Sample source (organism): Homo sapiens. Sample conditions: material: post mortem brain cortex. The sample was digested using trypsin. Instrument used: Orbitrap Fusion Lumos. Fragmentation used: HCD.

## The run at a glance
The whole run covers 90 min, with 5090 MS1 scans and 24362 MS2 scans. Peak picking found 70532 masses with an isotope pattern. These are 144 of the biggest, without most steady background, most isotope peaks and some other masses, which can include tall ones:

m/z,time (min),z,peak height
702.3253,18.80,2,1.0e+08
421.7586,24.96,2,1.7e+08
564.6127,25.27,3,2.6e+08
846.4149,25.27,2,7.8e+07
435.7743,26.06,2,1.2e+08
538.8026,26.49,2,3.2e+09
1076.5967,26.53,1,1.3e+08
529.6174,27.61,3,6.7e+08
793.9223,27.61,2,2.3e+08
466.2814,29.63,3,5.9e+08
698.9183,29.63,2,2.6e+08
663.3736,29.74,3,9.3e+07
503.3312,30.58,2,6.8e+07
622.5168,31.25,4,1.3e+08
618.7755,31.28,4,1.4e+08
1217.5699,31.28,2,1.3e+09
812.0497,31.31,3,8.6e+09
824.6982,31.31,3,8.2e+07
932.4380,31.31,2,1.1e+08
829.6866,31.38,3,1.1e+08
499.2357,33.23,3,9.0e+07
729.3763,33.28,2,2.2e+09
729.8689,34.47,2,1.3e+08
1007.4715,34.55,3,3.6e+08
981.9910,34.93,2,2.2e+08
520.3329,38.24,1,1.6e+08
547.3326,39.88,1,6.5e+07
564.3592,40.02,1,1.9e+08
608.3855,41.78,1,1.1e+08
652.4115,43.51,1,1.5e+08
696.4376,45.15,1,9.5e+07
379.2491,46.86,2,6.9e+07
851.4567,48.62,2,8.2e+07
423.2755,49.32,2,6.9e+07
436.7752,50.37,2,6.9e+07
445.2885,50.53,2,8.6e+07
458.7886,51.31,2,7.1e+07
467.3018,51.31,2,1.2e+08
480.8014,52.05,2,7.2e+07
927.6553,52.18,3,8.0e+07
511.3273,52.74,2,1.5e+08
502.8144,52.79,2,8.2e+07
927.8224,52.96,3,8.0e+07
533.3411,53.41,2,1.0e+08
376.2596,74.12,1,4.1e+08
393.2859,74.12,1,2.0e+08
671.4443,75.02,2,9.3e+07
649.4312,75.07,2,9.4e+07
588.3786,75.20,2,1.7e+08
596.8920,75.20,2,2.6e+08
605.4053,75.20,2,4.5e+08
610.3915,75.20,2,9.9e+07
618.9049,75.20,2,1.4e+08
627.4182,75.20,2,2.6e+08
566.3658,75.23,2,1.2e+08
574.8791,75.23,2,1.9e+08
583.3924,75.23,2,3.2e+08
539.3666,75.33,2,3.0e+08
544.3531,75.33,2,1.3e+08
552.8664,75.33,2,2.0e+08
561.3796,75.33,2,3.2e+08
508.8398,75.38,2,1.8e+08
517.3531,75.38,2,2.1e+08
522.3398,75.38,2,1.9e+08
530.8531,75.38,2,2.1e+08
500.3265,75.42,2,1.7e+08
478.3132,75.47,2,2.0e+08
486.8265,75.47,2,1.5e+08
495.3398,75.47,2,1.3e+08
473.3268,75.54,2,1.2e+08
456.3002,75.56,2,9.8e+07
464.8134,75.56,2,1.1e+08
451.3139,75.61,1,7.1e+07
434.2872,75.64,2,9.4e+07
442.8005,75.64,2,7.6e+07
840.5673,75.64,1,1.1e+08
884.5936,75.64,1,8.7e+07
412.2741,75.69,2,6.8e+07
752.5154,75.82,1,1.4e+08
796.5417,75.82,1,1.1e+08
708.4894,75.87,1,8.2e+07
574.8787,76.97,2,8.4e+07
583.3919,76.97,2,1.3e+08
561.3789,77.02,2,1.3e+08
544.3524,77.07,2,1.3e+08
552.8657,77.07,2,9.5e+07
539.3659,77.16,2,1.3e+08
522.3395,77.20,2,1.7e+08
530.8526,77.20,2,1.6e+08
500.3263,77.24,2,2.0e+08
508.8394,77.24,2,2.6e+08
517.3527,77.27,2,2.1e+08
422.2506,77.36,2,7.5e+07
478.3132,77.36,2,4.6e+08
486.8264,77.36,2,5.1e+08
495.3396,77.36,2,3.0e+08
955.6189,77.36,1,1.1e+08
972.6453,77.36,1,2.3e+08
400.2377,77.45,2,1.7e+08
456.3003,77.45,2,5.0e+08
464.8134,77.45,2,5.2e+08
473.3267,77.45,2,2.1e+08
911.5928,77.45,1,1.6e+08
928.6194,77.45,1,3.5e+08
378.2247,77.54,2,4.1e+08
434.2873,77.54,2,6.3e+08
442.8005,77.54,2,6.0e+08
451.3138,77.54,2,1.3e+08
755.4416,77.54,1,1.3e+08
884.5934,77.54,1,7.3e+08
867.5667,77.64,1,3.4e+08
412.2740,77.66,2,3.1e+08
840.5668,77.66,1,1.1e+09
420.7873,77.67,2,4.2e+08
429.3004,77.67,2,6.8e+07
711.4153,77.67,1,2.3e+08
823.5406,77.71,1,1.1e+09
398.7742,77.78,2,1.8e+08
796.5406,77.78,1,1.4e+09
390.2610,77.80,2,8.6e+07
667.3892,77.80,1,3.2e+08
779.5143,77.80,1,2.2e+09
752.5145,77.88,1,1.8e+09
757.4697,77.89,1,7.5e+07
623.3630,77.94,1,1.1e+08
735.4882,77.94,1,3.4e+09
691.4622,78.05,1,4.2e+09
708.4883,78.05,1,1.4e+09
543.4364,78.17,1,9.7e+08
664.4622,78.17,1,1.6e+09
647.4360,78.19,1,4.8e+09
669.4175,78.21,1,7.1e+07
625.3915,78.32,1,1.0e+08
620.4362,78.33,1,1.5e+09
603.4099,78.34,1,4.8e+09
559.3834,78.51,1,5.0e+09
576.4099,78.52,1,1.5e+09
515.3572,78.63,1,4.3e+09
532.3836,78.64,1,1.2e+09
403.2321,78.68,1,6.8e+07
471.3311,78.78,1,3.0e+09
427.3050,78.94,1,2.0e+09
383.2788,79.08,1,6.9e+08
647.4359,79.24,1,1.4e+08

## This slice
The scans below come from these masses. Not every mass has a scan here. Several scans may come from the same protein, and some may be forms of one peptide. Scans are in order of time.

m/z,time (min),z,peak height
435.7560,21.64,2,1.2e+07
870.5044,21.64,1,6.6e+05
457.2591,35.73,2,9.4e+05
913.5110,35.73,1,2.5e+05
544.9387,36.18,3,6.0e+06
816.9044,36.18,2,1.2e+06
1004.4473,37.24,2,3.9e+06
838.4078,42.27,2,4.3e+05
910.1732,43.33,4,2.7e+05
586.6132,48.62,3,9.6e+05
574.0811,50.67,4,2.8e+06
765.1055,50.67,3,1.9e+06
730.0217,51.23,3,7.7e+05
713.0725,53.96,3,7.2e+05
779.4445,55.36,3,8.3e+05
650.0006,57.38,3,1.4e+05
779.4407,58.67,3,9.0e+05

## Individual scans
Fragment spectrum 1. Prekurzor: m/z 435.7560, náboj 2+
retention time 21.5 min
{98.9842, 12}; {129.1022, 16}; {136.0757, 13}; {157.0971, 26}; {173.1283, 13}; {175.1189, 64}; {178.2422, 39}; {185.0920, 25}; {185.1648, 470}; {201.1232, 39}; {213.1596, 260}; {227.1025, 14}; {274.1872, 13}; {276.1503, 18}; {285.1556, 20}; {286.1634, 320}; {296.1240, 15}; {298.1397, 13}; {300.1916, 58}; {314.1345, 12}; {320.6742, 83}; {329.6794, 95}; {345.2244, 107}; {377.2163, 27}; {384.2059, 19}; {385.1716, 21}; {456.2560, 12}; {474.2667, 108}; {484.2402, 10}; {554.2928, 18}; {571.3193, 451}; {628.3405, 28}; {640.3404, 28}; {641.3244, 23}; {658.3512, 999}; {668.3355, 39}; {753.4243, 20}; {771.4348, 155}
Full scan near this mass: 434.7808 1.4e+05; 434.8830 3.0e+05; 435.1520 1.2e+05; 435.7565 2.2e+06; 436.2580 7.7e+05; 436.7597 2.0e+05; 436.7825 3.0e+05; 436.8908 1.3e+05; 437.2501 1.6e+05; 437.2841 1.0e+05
Fragment assignments: y1 (175.1189) | y2 (274.1872) | y3 (345.2244) | y4 (474.2667) | y5 (571.3193) | y5²⁺ (286.1634) | y6 (658.3512) | y6²⁺ (329.6794) | y7 (771.4348) | b2 (213.1596) | b3 (300.1916) | y4-H2O (456.2560) | y5-NH3 (554.2928) | y6-H2O (640.3404) | y6-NH3 (641.3244) | y6-H2O²⁺ (320.6742) | y7-H2O (753.4243) | y7-H2O²⁺ (377.2163) | a2 (185.1648) | SP-CO internal (157.0971) | LS-CO internal (173.1283) | SP internal (185.0920) | LS internal (201.1232) | PE internal (227.1025) | SPE-H2O internal (296.1240) | PEA internal (298.1397) | SPE internal (314.1345) | SPEA internal (385.1716)
Rank 1: VLSPEAVR
Probability: 0.99
Runners-up: none in contention

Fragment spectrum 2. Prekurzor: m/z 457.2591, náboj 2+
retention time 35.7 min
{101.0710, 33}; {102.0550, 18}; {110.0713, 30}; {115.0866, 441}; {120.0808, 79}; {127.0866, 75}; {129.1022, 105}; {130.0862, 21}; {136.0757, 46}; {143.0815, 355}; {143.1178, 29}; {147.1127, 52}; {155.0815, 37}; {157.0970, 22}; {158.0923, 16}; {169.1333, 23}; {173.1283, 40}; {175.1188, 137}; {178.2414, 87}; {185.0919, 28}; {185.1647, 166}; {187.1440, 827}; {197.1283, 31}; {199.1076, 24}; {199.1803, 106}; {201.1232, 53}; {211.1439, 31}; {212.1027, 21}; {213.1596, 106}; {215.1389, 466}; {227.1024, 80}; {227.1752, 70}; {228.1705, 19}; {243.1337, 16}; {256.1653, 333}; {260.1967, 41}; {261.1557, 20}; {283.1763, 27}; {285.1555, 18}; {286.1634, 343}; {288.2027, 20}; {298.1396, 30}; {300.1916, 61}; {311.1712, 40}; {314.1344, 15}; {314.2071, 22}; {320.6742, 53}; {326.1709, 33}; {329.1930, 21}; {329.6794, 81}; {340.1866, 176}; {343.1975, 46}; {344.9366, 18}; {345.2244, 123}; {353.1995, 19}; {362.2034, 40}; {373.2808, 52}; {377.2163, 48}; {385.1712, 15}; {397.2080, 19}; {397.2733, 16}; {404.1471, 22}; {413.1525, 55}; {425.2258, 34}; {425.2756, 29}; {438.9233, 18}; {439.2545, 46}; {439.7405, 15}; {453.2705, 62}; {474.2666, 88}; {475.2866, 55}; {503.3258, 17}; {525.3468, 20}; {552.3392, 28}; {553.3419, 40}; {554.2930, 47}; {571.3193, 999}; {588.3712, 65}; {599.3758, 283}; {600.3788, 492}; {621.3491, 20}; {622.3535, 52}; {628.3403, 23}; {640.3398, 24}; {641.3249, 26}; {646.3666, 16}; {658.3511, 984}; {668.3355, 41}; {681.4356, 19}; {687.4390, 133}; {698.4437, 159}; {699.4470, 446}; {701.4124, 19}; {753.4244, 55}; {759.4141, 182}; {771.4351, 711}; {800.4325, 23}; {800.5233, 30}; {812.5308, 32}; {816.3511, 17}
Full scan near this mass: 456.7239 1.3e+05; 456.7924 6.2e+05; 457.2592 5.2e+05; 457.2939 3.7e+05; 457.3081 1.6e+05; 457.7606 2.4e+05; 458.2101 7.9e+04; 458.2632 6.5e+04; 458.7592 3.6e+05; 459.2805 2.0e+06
Against scan 1, this peptide measures about 43.01 Da heavier. Shared peaks include scan 1's y1, y3, y4, y5, y5²⁺, y6, y6²⁺ and y7. Shifted by that mass: that scan's b2 to 256.1653, b3 to 343.1975.
Fragment assignments: y1 (175.1188) | y3 (345.2244) | y4 (474.2666) | y5 (571.3193) | y5²⁺ (286.1634) | y6 (658.3511) | y6²⁺ (329.6794) | y7 (771.4351) | b1 (143.0815) | b2 (256.1653) | b3 (343.1975) | y1-NH3 (158.0923) | y5-NH3 (554.2930) | y6-NH3 (641.3249) | y6-H2O²⁺ (320.6742) | y7-H2O (753.4244) | y7-H2O²⁺ (377.2163) | a1 (115.0866) | a2 (228.1705) | SP-CO internal (157.0970) | LS-CO internal (173.1283) | SP internal (185.0919) | PE-CO internal (199.1076) | LS internal (201.1232) | PE internal (227.1024) | PEA internal (298.1396) | SPE internal (314.1344) | SPEA internal (385.1712) | PEAV internal (397.2080) | E immonium (102.0550)
Rank 1: (carb)-VLSPEAVR
Probability: 0.85
Runners-up: something else - 0.15

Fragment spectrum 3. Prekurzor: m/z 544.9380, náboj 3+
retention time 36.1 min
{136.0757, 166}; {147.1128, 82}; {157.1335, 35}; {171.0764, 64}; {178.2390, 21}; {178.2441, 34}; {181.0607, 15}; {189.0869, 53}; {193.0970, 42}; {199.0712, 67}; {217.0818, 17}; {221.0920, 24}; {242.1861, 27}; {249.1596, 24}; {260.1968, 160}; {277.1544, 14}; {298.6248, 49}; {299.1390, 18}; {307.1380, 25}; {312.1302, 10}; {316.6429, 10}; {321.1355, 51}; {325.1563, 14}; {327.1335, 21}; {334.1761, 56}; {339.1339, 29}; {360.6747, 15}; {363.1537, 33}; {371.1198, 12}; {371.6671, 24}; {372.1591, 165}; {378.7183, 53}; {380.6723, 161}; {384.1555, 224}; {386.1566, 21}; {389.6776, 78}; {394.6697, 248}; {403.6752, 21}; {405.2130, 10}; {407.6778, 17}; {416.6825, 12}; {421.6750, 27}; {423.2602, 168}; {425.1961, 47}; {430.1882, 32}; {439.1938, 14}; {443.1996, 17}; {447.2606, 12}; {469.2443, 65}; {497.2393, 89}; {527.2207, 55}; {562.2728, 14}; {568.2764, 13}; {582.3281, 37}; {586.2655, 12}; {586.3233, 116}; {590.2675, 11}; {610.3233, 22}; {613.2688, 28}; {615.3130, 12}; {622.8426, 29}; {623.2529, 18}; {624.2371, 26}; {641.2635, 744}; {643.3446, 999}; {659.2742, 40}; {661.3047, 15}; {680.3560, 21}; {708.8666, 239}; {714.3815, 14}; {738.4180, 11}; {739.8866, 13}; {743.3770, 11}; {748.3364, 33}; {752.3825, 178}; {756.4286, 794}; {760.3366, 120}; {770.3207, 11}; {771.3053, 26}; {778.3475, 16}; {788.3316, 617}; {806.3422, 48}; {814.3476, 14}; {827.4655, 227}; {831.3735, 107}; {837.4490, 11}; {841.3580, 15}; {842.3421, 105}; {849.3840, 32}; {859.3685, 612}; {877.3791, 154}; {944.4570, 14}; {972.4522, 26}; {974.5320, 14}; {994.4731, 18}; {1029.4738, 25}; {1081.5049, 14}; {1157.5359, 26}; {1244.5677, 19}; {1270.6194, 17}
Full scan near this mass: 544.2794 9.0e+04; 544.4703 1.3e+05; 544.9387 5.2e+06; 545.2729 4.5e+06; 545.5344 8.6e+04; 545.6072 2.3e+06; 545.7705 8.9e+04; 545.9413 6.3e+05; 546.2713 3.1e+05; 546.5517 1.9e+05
Fragment assignments: y1 (147.1128) | y2 (260.1968) | y3 (423.2602) | y4 (586.3233) | y5 (643.3446) | y6 (756.4286) | y6²⁺ (378.7183) | y7 (827.4655) | y8 (974.5320) | y10²⁺ (622.8426) | y11²⁺ (680.3560) | y12²⁺ (708.8666) | y13²⁺ (752.3825) | b2 (217.0818) | b6 (659.2742) | b7 (806.3422) | b7²⁺ (403.6752) | b8 (877.3791) | b8²⁺ (439.1938) | y2-H2O (242.1861) | y13-H2O²⁺ (743.3770) | b2-H2O (199.0712) | b4-H2O (371.1198) | b5-H2O (527.2207) | b6-H2O (641.2635) | b6-H2O²⁺ (321.1355) | b7-H2O (788.3316) | b7-H2O²⁺ (394.6697) | b8-H2O (859.3685) | b8-H2O²⁺ (430.1882) | b9-H2O (972.4522) | b10-H2O (1029.4738) | a2 (189.0869) | a7 (778.3475) | a8 (849.3840) | GY-CO internal (193.0970) | GY internal (221.0920) | YL-CO internal (249.1596) | YL internal (277.1544) | YY-CO internal (299.1390) | YY internal (327.1335) | IGY internal (334.1761) | GYY internal (384.1555) | AIGY internal (405.2130) | GDRN internal (443.1996) | IGYY internal (497.2393) | Y immonium (136.0757)
Rank 1: ESGDRNFAIGYYLK
Probability: 0.99
Runners-up: none in contention

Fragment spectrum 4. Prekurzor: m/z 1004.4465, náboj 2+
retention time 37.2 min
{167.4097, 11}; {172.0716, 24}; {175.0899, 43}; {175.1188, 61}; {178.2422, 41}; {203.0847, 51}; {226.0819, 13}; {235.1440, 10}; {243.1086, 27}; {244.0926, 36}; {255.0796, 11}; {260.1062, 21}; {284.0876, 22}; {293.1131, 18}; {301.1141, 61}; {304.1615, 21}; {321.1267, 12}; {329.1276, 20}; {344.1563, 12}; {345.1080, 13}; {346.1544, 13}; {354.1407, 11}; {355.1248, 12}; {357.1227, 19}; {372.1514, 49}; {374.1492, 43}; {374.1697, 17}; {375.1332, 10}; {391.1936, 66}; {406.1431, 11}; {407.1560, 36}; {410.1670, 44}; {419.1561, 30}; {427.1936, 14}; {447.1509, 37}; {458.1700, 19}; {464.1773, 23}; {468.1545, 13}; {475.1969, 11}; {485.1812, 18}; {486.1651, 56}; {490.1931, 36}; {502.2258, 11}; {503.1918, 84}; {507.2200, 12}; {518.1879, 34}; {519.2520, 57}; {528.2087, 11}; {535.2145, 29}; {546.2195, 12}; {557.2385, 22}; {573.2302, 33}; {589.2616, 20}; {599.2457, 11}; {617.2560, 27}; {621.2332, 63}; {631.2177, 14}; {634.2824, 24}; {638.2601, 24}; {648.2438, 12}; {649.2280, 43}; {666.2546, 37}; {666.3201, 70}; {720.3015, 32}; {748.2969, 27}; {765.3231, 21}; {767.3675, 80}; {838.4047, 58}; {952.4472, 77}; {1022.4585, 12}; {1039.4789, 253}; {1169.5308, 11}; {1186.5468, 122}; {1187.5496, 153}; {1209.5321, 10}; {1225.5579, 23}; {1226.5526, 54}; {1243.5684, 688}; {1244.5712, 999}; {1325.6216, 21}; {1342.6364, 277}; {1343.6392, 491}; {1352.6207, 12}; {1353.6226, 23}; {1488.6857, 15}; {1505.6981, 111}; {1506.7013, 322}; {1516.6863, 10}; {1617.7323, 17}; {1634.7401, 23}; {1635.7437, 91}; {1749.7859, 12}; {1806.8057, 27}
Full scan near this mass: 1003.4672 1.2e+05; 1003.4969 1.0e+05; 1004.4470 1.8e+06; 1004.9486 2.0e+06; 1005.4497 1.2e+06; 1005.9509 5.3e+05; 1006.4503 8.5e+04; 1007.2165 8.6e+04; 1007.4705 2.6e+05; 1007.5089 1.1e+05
Fragment assignments: y1 (175.1188) | y2 (304.1615) | y3 (391.1936) | y4 (519.2520) | y5 (666.3201) | y6 (767.3675) | y7 (838.4047) | y8 (952.4472) | y9 (1039.4789) | y10 (1186.5468) | y11 (1243.5684) | y12 (1342.6364) | y13 (1505.6981) | y14 (1634.7401) | b2 (203.0847) | b3 (260.1062) | b4 (374.1492) | b5 (503.1918) | b6 (666.2546) | b7 (765.3231) | y3-NH3 (374.1697) | y4-NH3 (502.2258) | y9-NH3 (1022.4585) | y10-NH3 (1169.5308) | y11-H2O (1225.5579) | y11-NH3 (1226.5526) | y12-NH3 (1325.6216) | y13-NH3 (1488.6857) | b4-NH3 (357.1227) | b5-H2O (485.1812) | b5-NH3 (486.1651) | b6-H2O (648.2438) | b6-NH3 (649.2280) | b7-NH3 (748.2969) | a2 (175.0899) | a4 (346.1544) | a5 (475.1969) | a6 (638.2601) | GN internal (172.0716) | NE-H2O internal (226.0819) | AGN internal (243.1086) | NE internal (244.0926) | EY internal (293.1131) | GNE internal (301.1141) | AGNE internal (372.1514) | NEY internal (407.1560) | GNEY internal (464.1773) | y10 isotope (1187.5496) | y11 isotope (1244.5712)
Rank 1: MAGNEYVGFSNATFQSER
Probability: 0.99
Runners-up: none in contention

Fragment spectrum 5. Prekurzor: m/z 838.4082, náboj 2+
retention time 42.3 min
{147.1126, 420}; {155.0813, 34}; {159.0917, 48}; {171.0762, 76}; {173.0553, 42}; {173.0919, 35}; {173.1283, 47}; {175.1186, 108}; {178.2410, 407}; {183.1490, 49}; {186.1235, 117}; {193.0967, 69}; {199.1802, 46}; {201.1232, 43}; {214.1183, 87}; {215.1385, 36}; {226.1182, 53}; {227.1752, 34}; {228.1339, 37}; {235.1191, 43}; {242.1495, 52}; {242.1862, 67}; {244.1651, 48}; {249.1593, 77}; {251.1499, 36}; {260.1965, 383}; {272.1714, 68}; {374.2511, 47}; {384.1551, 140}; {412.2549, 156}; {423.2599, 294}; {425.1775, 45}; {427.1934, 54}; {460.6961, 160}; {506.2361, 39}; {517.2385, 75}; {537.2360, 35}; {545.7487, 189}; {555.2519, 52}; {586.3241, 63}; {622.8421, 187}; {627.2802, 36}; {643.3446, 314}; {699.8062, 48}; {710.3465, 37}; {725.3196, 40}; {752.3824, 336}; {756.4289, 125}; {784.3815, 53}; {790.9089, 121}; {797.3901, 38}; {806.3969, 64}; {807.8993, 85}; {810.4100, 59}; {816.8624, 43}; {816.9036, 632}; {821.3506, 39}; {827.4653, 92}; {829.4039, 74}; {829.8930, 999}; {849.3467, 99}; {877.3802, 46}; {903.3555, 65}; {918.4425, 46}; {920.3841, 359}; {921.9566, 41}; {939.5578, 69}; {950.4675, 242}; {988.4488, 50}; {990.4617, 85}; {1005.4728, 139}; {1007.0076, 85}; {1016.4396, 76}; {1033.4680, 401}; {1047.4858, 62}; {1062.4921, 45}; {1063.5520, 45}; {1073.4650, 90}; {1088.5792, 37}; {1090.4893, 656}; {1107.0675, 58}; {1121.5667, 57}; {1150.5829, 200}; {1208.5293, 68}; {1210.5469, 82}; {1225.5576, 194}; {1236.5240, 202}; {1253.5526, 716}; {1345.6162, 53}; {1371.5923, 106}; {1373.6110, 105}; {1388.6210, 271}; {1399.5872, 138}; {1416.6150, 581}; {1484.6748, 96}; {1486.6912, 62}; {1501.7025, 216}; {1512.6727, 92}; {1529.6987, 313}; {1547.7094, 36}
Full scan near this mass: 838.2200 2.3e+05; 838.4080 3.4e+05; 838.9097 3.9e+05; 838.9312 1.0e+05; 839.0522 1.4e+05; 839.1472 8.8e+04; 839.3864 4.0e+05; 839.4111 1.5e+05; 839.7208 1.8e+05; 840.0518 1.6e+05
Against scan 3, this peptide measures about 43.01 Da heavier. Recurring here: that scan's y2, y3, y4, y5, y6, y7, y10²⁺ and y13²⁺. Moved by the same mass, divided by the ion's charge: scan 3's b7 to 849.3467, b7²⁺ to 425.1775, b8 to 920.3841, b8²⁺ to 460.6961.
Fragment assignments: y1 (147.1126) | y2 (260.1965) | y3 (423.2599) | y4 (586.3241) | y5 (643.3446) | y6 (756.4289) | y7 (827.4653) | y9 (1088.5792) | y10²⁺ (622.8421) | y13²⁺ (752.3824) | b1 (173.0553) | b7 (849.3467) | b7²⁺ (425.1775) | b8 (920.3841) | b8²⁺ (460.6961) | b9 (1033.4680) | b9²⁺ (517.2385) | b10 (1090.4893) | b10²⁺ (545.7487) | b11 (1253.5526) | b11²⁺ (627.2802) | b12 (1416.6150) | b13 (1529.6987) | y2-H2O (242.1862) | b8-NH3 (903.3555) | b9-NH3 (1016.4396) | b10-NH3 (1073.4650) | b10-NH3²⁺ (537.2360) | b11-NH3 (1236.5240) | b12-NH3 (1399.5872) | b12-H2O²⁺ (699.8062) | b13-NH3 (1512.6727) | a7 (821.3506) | a9 (1005.4728) | a10 (1062.4921) | a11 (1225.5576) | a12 (1388.6210) | a13 (1501.7025) | precursor-H2O²⁺ (829.4039) | precursor-NH3²⁺ (829.8930) | AIG internal (242.1495) | GYY internal (384.1551)
Rank 1: (carb)-ESGDRNFAIGYYLK
Probability: 0.90
Runners-up: none in contention

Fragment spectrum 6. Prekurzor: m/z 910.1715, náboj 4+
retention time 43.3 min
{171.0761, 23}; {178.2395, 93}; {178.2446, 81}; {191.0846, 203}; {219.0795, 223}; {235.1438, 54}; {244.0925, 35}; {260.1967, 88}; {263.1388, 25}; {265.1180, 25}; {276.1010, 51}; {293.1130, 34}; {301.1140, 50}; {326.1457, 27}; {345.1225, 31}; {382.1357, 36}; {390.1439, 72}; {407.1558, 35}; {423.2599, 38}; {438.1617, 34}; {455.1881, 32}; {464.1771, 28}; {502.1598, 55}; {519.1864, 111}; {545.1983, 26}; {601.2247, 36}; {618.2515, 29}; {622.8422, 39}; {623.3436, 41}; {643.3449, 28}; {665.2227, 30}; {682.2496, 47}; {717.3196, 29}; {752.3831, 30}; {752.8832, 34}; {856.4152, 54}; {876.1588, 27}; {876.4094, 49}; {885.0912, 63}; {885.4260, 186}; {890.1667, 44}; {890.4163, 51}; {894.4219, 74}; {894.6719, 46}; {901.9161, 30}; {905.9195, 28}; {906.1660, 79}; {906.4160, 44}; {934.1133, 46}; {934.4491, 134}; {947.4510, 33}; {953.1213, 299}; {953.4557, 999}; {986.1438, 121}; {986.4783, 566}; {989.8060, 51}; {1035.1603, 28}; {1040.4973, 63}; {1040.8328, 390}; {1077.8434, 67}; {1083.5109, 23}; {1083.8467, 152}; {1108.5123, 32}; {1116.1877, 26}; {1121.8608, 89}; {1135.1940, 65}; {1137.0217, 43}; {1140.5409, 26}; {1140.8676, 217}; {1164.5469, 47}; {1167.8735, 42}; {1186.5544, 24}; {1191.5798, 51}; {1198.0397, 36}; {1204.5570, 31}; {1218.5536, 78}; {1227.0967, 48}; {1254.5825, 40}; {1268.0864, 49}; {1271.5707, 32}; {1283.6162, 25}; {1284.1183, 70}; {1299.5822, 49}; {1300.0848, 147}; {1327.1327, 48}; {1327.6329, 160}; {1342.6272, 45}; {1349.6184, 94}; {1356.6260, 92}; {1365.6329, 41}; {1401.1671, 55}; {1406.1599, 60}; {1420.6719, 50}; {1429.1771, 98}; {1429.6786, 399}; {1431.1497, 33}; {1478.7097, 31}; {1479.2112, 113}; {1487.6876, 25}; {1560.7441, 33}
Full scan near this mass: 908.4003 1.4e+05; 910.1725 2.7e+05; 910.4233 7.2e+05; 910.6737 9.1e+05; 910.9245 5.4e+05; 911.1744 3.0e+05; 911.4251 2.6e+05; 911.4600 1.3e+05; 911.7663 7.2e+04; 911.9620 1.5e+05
Against scan 3, this peptide measures about 2004.86 Da heavier. Shared peaks include that scan's y2, y3, y5, y10²⁺ and y13²⁺.
Fragment assignments: y2 (260.1967) | y3 (423.2599) | y5 (643.3449) | y10²⁺ (622.8422) | y13²⁺ (752.3831) | y22²⁺ (1283.6162) | y23²⁺ (1327.1327) | y23³⁺ (885.0912) | y24³⁺ (934.1133) | y25²⁺ (1429.1771) | y25³⁺ (953.1213) | y26²⁺ (1478.7097) | y26³⁺ (986.1438) | y27³⁺ (1040.4973) | y28³⁺ (1083.5109) | b2 (219.0795) | b3 (276.1010) | b4 (390.1439) | b5 (519.1864) | b6 (682.2496) | y25-NH3²⁺ (1420.6719) | b4-CH4SO (326.1457) | b5-CH4SO (455.1881) | b5-NH3 (502.1598) | b6-CH4SO (618.2515) | b6-NH3 (665.2227) | b7-CH4SO (717.3196) | a2 (191.0846) | precursor-NH3⁴⁺ (905.9195) | GNE internal (301.1140) | NEY internal (407.1558) | GNEY internal (464.1771) | y10²⁺ isotope (623.3436) | y13²⁺ isotope (752.8832) | y23³⁺ isotope (885.4260) | precursor-NH3⁴⁺ isotope (906.1660) | precursor-NH3⁴⁺ 2nd isotope (906.4160) | y24³⁺ isotope (934.4491) | y22²⁺ isotope (1284.1183)
Rank 1: M(ox)AGNEYVGFSNATFQSERESGDRNFAIGYYLK
Probability: 0.99
Runners-up: none in contention

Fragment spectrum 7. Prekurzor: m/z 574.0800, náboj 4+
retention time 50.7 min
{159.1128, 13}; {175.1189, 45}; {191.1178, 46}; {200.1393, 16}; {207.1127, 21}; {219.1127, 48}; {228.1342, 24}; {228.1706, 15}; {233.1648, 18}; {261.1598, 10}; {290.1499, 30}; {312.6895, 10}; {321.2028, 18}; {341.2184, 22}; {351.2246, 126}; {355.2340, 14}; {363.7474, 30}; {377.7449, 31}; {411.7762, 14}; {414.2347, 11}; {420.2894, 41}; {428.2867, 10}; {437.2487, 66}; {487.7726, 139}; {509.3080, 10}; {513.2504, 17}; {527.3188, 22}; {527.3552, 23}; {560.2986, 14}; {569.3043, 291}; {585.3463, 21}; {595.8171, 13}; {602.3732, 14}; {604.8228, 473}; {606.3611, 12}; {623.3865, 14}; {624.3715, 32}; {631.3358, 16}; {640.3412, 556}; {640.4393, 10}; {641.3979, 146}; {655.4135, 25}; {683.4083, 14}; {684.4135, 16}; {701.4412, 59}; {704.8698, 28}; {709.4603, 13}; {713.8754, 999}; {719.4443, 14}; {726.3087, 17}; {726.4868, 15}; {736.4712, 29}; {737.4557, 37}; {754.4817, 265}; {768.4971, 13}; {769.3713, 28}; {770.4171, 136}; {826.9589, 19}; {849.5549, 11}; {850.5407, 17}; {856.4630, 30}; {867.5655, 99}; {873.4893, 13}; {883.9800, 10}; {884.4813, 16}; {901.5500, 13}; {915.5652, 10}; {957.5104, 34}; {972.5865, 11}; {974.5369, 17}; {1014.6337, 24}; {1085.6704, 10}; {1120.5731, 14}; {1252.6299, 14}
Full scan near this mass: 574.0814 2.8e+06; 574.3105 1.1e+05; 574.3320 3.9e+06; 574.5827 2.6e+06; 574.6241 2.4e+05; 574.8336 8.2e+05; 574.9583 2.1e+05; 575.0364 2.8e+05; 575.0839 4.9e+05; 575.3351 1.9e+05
Fragment assignments: y1 (175.1189) | y5 (602.3732) | y6 (701.4412) | y6²⁺ (351.2246) | y8 (873.4893) | y8²⁺ (437.2487) | y9 (974.5369) | y9²⁺ (487.7726) | y10²⁺ (569.3043) | y11²⁺ (604.8228) | y12²⁺ (640.3412) | y13²⁺ (713.8754) | y14²⁺ (770.4171) | y15²⁺ (826.9589) | y16²⁺ (883.9800) | b2 (228.1706) | b5 (527.3552) | b6 (641.3979) | b6²⁺ (321.2028) | b7 (754.4817) | b7²⁺ (377.7449) | b8 (867.5655) | b9 (1014.6337) | b10 (1085.6704) | y5-NH3 (585.3463) | y6-NH3 (684.4135) | y8-NH3 (856.4630) | y9-NH3 (957.5104) | y10-NH3 (1120.5731) | y10-H2O²⁺ (560.2986) | y11-H2O²⁺ (595.8171) | y12-H2O²⁺ (631.3358) | y13-H2O²⁺ (704.8698) | b6-H2O (623.3865) | b6-NH3 (624.3715) | b6-NH3²⁺ (312.6895) | b7-H2O (736.4712) | b7-NH3 (737.4557) | b8-H2O (849.5549) | b8-NH3 (850.5407) | a7 (726.4868) | FA-CO internal (191.1178) | IN-CO internal (200.1393) | FA internal (219.1127) | IN internal (228.1342) | LF-CO internal (233.1648) | LF internal (261.1598) | FAA internal (290.1499) | INL internal (341.2184) | SVIN internal (414.2347) | KSVI internal (428.2867) | y16²⁺ isotope (884.4813)
Rank 1: VKSVINLLFAAYTGDVSALRR
Probability: 0.99
Runners-up: none in contention

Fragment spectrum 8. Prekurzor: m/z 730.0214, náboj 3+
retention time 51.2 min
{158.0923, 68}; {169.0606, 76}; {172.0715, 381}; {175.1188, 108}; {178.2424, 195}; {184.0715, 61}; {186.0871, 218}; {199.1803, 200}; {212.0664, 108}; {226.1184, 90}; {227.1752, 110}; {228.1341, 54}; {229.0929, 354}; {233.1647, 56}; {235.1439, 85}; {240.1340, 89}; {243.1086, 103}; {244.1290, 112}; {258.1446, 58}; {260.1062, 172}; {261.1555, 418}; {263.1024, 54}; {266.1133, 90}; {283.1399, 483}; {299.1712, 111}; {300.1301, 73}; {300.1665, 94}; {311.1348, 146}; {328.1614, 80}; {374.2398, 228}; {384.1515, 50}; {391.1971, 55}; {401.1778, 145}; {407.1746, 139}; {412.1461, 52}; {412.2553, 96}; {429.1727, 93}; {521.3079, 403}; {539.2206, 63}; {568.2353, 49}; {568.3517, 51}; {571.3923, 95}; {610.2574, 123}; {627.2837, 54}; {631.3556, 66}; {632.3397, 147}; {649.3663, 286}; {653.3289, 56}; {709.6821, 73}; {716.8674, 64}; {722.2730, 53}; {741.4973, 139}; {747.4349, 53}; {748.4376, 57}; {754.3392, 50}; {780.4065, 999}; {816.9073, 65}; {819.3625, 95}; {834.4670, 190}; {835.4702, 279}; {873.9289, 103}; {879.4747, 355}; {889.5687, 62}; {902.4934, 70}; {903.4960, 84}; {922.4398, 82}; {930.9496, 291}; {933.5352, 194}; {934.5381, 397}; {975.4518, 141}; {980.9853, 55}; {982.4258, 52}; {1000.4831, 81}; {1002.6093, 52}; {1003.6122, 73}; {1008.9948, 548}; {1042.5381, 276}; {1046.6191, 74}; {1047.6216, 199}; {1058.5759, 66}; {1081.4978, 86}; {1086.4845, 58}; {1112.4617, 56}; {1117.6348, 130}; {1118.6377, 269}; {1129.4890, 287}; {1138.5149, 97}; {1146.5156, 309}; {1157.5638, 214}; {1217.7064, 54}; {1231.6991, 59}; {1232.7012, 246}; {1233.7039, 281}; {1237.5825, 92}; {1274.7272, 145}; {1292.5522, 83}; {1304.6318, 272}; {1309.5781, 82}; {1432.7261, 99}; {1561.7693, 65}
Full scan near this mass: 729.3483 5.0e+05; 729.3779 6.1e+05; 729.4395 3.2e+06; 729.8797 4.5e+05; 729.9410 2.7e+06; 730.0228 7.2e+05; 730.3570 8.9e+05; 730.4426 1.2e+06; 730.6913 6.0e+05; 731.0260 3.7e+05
Fragment assignments: y2 (261.1555) | y3 (374.2398) | y4 (521.3079) | y5 (649.3663) | y6 (780.4065) | y7 (879.4747) | y8 (1042.5381) | y9 (1157.5638) | y10 (1304.6318) | y11 (1432.7261) | y11²⁺ (716.8674) | y12 (1561.7693) | y13²⁺ (816.9073) | y14²⁺ (873.9289) | y15²⁺ (930.9496) | y17²⁺ (1008.9948) | b1 (172.0715) | b2 (229.0929) | b3 (328.1614) | b6 (627.2837) | b10 (1146.5156) | b11 (1309.5781) | y2-NH3 (244.1290) | y5-NH3 (632.3397) | y15-NH3²⁺ (922.4398) | y17-NH3²⁺ (1000.4831) | b2-NH3 (212.0664) | b3-NH3 (311.1348) | b5-NH3 (539.2206) | b6-NH3 (610.2574) | b10-NH3 (1129.4890) | b11-NH3 (1292.5522) | a3 (300.1665) | NA-CO internal (158.0923) | NA internal (186.0871) | LN internal (228.1341) | EK-H2O internal (240.1340) | EK internal (258.1446) | MQ internal (260.1062) | FD internal (263.1024) | NNA internal (300.1301) | KFD internal (391.1971) | MQF internal (407.1746) | NNAE internal (429.1727)
Rank 1: (carb)-QGVNNAEKFDYVMQFLNK
Probability: 0.80
Runners-up: something else - 0.20

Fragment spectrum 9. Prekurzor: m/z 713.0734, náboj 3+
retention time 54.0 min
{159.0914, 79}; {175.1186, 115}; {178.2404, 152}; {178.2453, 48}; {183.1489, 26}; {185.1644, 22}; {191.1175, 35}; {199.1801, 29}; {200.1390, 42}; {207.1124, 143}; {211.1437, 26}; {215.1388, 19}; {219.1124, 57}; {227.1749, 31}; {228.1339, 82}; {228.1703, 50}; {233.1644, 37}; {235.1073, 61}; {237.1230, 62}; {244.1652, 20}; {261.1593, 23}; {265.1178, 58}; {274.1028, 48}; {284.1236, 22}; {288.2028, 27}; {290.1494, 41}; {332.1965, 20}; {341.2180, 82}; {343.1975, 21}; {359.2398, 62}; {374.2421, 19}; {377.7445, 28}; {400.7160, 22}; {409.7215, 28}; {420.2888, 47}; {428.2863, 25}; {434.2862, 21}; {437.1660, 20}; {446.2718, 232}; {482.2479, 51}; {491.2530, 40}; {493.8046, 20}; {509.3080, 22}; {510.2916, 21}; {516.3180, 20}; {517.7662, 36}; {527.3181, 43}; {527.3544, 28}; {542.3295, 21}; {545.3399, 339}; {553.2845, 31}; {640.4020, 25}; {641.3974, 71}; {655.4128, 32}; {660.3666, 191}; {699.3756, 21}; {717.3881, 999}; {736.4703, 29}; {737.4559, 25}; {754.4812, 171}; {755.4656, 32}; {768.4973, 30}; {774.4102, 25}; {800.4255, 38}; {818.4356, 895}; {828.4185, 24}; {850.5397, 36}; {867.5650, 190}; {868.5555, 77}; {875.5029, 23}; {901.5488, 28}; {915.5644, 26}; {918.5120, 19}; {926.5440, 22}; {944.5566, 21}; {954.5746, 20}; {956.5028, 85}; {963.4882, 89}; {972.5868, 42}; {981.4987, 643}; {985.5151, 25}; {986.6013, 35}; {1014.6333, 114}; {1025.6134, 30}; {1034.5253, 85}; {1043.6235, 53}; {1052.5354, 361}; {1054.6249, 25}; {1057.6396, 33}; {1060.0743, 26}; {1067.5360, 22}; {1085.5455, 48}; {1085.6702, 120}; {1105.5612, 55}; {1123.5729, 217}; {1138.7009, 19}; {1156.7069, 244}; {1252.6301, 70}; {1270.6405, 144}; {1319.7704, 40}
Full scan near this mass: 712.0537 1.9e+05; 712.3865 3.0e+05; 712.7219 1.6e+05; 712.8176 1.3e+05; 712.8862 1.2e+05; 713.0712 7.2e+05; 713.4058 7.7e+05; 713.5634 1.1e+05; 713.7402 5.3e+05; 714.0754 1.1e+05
Against scan 7, this peptide measures about 156.09 Da lighter. Recurring here: that scan's b5, b6, b7, b7²⁺, b8, b9, b10 and y1. Shifted by that mass, divided by the ion's charge: that scan's y5 to 446.2718 (y4 here), y6 to 545.3399 (y5 here), y8 to 717.3881 (y7 here), y9 to 818.4356 (y8 here), y9²⁺ to 409.7215 (y8²⁺ here).
Fragment assignments: y1 (175.1186) | y2 (288.2028) | y3 (359.2398) | y4 (446.2718) | y5 (545.3399) | y6 (660.3666) | y7 (717.3881) | y8 (818.4356) | y8²⁺ (409.7215) | y9 (981.4987) | y9²⁺ (491.2530) | y10 (1052.5354) | y11 (1123.5729) | y12 (1270.6405) | b2 (228.1703) | b5 (527.3544) | b6 (641.3974) | b7 (754.4812) | b7²⁺ (377.7445) | b8 (867.5650) | b8²⁺ (434.2862) | b9 (1014.6333) | b10 (1085.6702) | b11 (1156.7069) | b12 (1319.7704) | y7-H2O (699.3756) | y8-H2O (800.4255) | y8-H2O²⁺ (400.7160) | y9-H2O (963.4882) | y9-H2O²⁺ (482.2479) | y10-H2O (1034.5253) | y10-H2O²⁺ (517.7662) | y11-H2O (1105.5612) | y11-H2O²⁺ (553.2845) | y12-H2O (1252.6301) | b2-NH3 (211.1437) | b7-H2O (736.4703) | b7-NH3 (737.4559) | b8-NH3 (850.5397) | b11-H2O (1138.7009) | FA-CO internal (191.1175) | LL-CO internal (199.1801) | IN-CO internal (200.1390) | AY-CO internal (207.1124) | FA internal (219.1124) | LL internal (227.1749) | IN internal (228.1339) | LF-CO internal (233.1644) | AY internal (235.1073) | YT-CO internal (237.1230) | LF internal (261.1593) | YT internal (265.1178) | TGD internal (274.1028) | FAA internal (290.1494) | LFA internal (332.1965) | INL internal (341.2180) | LLF internal (374.2421) | KSVI internal (428.2863) | YTGD internal (437.1660)
Rank 1: VKSVINLLFAAYTGDVSALR
Probability: 0.99
Runners-up: none in contention

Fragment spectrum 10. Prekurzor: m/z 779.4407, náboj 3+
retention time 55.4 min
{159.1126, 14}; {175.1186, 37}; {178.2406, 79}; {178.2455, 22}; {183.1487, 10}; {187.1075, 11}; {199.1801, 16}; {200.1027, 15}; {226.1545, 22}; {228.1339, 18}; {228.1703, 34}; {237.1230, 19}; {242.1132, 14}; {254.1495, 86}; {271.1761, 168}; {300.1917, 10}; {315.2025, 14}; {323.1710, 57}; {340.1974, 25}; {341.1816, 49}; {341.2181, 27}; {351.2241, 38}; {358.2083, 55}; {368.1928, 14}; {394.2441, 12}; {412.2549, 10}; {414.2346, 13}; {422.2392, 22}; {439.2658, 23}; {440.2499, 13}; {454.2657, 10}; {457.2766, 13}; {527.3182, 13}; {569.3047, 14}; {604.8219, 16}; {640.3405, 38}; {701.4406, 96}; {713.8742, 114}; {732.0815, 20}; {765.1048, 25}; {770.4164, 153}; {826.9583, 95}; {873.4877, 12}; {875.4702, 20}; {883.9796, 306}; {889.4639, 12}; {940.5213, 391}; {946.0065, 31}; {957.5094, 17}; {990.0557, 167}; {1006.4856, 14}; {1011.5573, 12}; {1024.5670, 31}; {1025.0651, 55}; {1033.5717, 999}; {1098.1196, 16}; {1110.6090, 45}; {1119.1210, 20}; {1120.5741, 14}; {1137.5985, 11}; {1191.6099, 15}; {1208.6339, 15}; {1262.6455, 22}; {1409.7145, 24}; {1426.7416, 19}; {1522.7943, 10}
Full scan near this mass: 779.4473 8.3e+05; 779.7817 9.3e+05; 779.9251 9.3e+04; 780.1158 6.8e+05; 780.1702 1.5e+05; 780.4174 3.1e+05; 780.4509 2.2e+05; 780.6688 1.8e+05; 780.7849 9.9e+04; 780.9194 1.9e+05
Compared with scan 7, this peptide measures about 43.01 Da heavier. Recurring here: scan 7's y8, y10²⁺, y11²⁺, y12²⁺, y13²⁺, y14²⁺, y15²⁺ and y16²⁺. Shifted by that mass: scan 7's b2 to 271.1761.
Fragment assignments: y1 (175.1186) | y6 (701.4406) | y6²⁺ (351.2241) | y8 (873.4877) | y10 (1137.5985) | y10²⁺ (569.3047) | y11 (1208.6339) | y11²⁺ (604.8219) | y12²⁺ (640.3405) | y13 (1426.7416) | y13²⁺ (713.8742) | y14²⁺ (770.4164) | y15²⁺ (826.9583) | y16²⁺ (883.9796) | y17²⁺ (940.5213) | y18²⁺ (990.0557) | y19²⁺ (1033.5717) | y20²⁺ (1119.1210) | b2 (271.1761) | b3 (358.2083) | b4 (457.2766) | y9-NH3 (957.5094) | y10-NH3 (1120.5741) | y11-NH3 (1191.6099) | y12-NH3 (1262.6455) | y13-NH3 (1409.7145) | y14-NH3 (1522.7943) | y16-NH3²⁺ (875.4702) | y19-H2O²⁺ (1024.5670) | y19-NH3²⁺ (1025.0651) | y20-NH3²⁺ (1110.6090) | b2-NH3 (254.1495) | b3-H2O (340.1974) | b3-NH3 (341.1816) | b4-H2O (439.2658) | b4-NH3 (440.2499) | SV-CO internal (159.1126) | SV internal (187.1075) | IN internal (228.1339) | SVI internal (300.1917) | INL internal (341.2181) | SVIN internal (414.2346)
Rank 1: VK(carb)SVINLLFAAYTGDVSALRR
Probability: 0.80
Runners-up: (carb)-VKSVINLLFAAYTGDVSALRR - 0.05
These differ only in where the modification sits.

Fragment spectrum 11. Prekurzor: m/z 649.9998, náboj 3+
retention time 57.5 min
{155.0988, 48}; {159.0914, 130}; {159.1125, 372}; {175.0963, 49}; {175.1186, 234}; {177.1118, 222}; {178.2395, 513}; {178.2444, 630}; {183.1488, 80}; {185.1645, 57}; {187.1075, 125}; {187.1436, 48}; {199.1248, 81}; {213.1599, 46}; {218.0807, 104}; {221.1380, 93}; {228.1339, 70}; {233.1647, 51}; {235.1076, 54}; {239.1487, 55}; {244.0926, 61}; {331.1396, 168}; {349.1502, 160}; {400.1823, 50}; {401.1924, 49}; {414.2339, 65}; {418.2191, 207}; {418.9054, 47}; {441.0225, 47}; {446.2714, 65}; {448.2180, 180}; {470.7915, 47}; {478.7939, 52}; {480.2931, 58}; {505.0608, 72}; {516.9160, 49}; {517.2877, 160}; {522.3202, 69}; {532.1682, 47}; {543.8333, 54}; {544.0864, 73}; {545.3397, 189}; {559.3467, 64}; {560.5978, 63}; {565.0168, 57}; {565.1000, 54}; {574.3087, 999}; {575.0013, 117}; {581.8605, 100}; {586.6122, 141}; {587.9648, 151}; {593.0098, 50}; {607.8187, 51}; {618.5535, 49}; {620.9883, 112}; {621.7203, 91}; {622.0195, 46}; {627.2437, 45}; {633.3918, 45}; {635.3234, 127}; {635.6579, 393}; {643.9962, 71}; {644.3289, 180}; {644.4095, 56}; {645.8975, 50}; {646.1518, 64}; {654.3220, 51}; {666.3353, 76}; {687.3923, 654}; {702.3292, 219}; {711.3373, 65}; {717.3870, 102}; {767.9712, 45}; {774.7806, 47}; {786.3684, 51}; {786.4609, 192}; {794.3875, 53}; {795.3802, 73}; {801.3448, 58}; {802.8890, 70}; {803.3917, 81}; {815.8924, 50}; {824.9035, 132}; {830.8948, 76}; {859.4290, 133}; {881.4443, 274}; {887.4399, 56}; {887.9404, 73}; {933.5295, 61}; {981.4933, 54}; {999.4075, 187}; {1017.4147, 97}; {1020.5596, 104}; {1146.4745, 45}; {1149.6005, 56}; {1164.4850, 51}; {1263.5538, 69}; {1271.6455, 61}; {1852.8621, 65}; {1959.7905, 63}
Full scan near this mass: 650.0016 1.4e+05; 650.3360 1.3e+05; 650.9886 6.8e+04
Fragment assignments: none made
Rank 1: no reliable match

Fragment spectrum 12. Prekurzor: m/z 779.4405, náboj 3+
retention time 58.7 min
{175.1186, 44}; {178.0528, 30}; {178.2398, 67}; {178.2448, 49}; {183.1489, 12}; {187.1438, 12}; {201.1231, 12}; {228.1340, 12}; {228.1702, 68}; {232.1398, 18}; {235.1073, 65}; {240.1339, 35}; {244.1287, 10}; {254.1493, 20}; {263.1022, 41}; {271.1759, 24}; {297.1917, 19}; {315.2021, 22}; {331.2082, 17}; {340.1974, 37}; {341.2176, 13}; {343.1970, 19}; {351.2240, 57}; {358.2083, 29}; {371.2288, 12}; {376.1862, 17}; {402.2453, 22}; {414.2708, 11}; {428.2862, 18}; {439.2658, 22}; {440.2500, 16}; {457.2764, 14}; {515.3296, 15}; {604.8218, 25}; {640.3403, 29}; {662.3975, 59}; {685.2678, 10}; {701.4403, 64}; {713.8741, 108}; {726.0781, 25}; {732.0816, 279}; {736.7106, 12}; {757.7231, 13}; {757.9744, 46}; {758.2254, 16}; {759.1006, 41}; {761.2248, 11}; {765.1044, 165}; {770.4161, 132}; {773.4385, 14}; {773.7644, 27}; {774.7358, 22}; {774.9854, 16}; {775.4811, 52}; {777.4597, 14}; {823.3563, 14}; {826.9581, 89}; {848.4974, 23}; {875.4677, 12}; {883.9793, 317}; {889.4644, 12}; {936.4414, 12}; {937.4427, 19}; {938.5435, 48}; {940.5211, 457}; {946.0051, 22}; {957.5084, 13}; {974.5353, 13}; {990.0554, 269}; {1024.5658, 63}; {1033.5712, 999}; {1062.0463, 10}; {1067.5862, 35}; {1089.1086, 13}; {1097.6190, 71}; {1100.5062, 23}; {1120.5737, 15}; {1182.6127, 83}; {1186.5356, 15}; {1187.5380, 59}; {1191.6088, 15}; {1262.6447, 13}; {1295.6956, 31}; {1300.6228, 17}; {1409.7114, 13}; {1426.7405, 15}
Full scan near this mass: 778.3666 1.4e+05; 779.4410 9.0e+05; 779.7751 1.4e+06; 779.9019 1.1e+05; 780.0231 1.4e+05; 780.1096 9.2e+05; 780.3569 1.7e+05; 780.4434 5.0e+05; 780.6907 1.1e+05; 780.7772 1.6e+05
Compared with scan 7, this peptide measures about 43.01 Da heavier. The peaks in common include that scan's y6²⁺, y9, y11²⁺, y12²⁺, y13²⁺, y14²⁺, y15²⁺ and y16²⁺. Shifted by that mass: scan 7's b2 to 271.1759.
Fragment assignments: y1 (175.1186) | y6 (701.4403) | y6²⁺ (351.2240) | y9 (974.5353) | y11²⁺ (604.8218) | y12²⁺ (640.3403) | y13 (1426.7405) | y13²⁺ (713.8741) | y14²⁺ (770.4161) | y15²⁺ (826.9581) | y16²⁺ (883.9793) | y17²⁺ (940.5211) | y18²⁺ (990.0554) | y19²⁺ (1033.5712) | y20²⁺ (1097.6190) | y20³⁺ (732.0816) | b2 (271.1759) | b3 (358.2083) | b4 (457.2764) | y9-NH3 (957.5084) | y10-NH3 (1120.5737) | y11-NH3 (1191.6088) | y12-NH3 (1262.6447) | y13-NH3 (1409.7114) | y16-NH3²⁺ (875.4677) | y19-H2O²⁺ (1024.5658) | y20-NH3²⁺ (1089.1086) | b2-NH3 (254.1493) | b3-H2O (340.1974) | b4-H2O (439.2658) | b4-NH3 (440.2500) | precursor-H2O³⁺ (773.4385) | precursor-NH3³⁺ (773.7644) | IN internal (228.1340) | AY internal (235.1073) | KSV-H2O internal (297.1917) | KSV internal (315.2021) | INL internal (341.2176) | VSAL internal (371.2288) | KSVI internal (428.2862)
Rank 1: (carb)-VKSVINLLFAAYTGDVSALRR
Probability: 0.80
Runners-up: VK(carb)SVINLLFAAYTGDVSALRR - 0.10
These differ only in where the modification sits.

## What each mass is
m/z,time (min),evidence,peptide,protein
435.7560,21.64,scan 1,VLSPEAVR,GLS
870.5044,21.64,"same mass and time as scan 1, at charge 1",VLSPEAVR,GLS
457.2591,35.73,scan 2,(carb)-VLSPEAVR,GLS
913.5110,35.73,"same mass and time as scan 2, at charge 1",(carb)-VLSPEAVR,GLS
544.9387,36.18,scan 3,ESGDRNFAIGYYLK,GLS
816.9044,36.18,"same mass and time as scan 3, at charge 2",ESGDRNFAIGYYLK,GLS
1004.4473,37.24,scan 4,MAGNEYVGFSNATFQSER,GLS
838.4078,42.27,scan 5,(carb)-ESGDRNFAIGYYLK,GLS
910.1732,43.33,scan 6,M(ox)AGNEYVGFSNATFQSERESGDRNFAIGYYLK,GLS
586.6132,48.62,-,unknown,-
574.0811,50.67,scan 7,VKSVINLLFAAYTGDVSALRR,GLS
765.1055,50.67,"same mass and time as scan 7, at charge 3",VKSVINLLFAAYTGDVSALRR,GLS
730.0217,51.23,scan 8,(carb)-QGVNNAEKFDYVMQFLNK (uncertain),"GLS, if the peptide is right"
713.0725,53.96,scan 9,VKSVINLLFAAYTGDVSALR,GLS
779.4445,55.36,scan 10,VK(carb)SVINLLFAAYTGDVSALRR (site uncertain),GLS
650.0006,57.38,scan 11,unknown,-
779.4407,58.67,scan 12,(carb)-VKSVINLLFAAYTGDVSALRR (site uncertain),GLS

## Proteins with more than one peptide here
- Scans 1, 2, 3, 4, 5, 6, 7, 9, 10 and 12: 6 peptides of Glutaminase kidney isoform, mitochondrial (GLS, O94925). These scans cover residues 365-396, 447-454 and 551-571 of its 669 residues. Scan 8 may belong here too.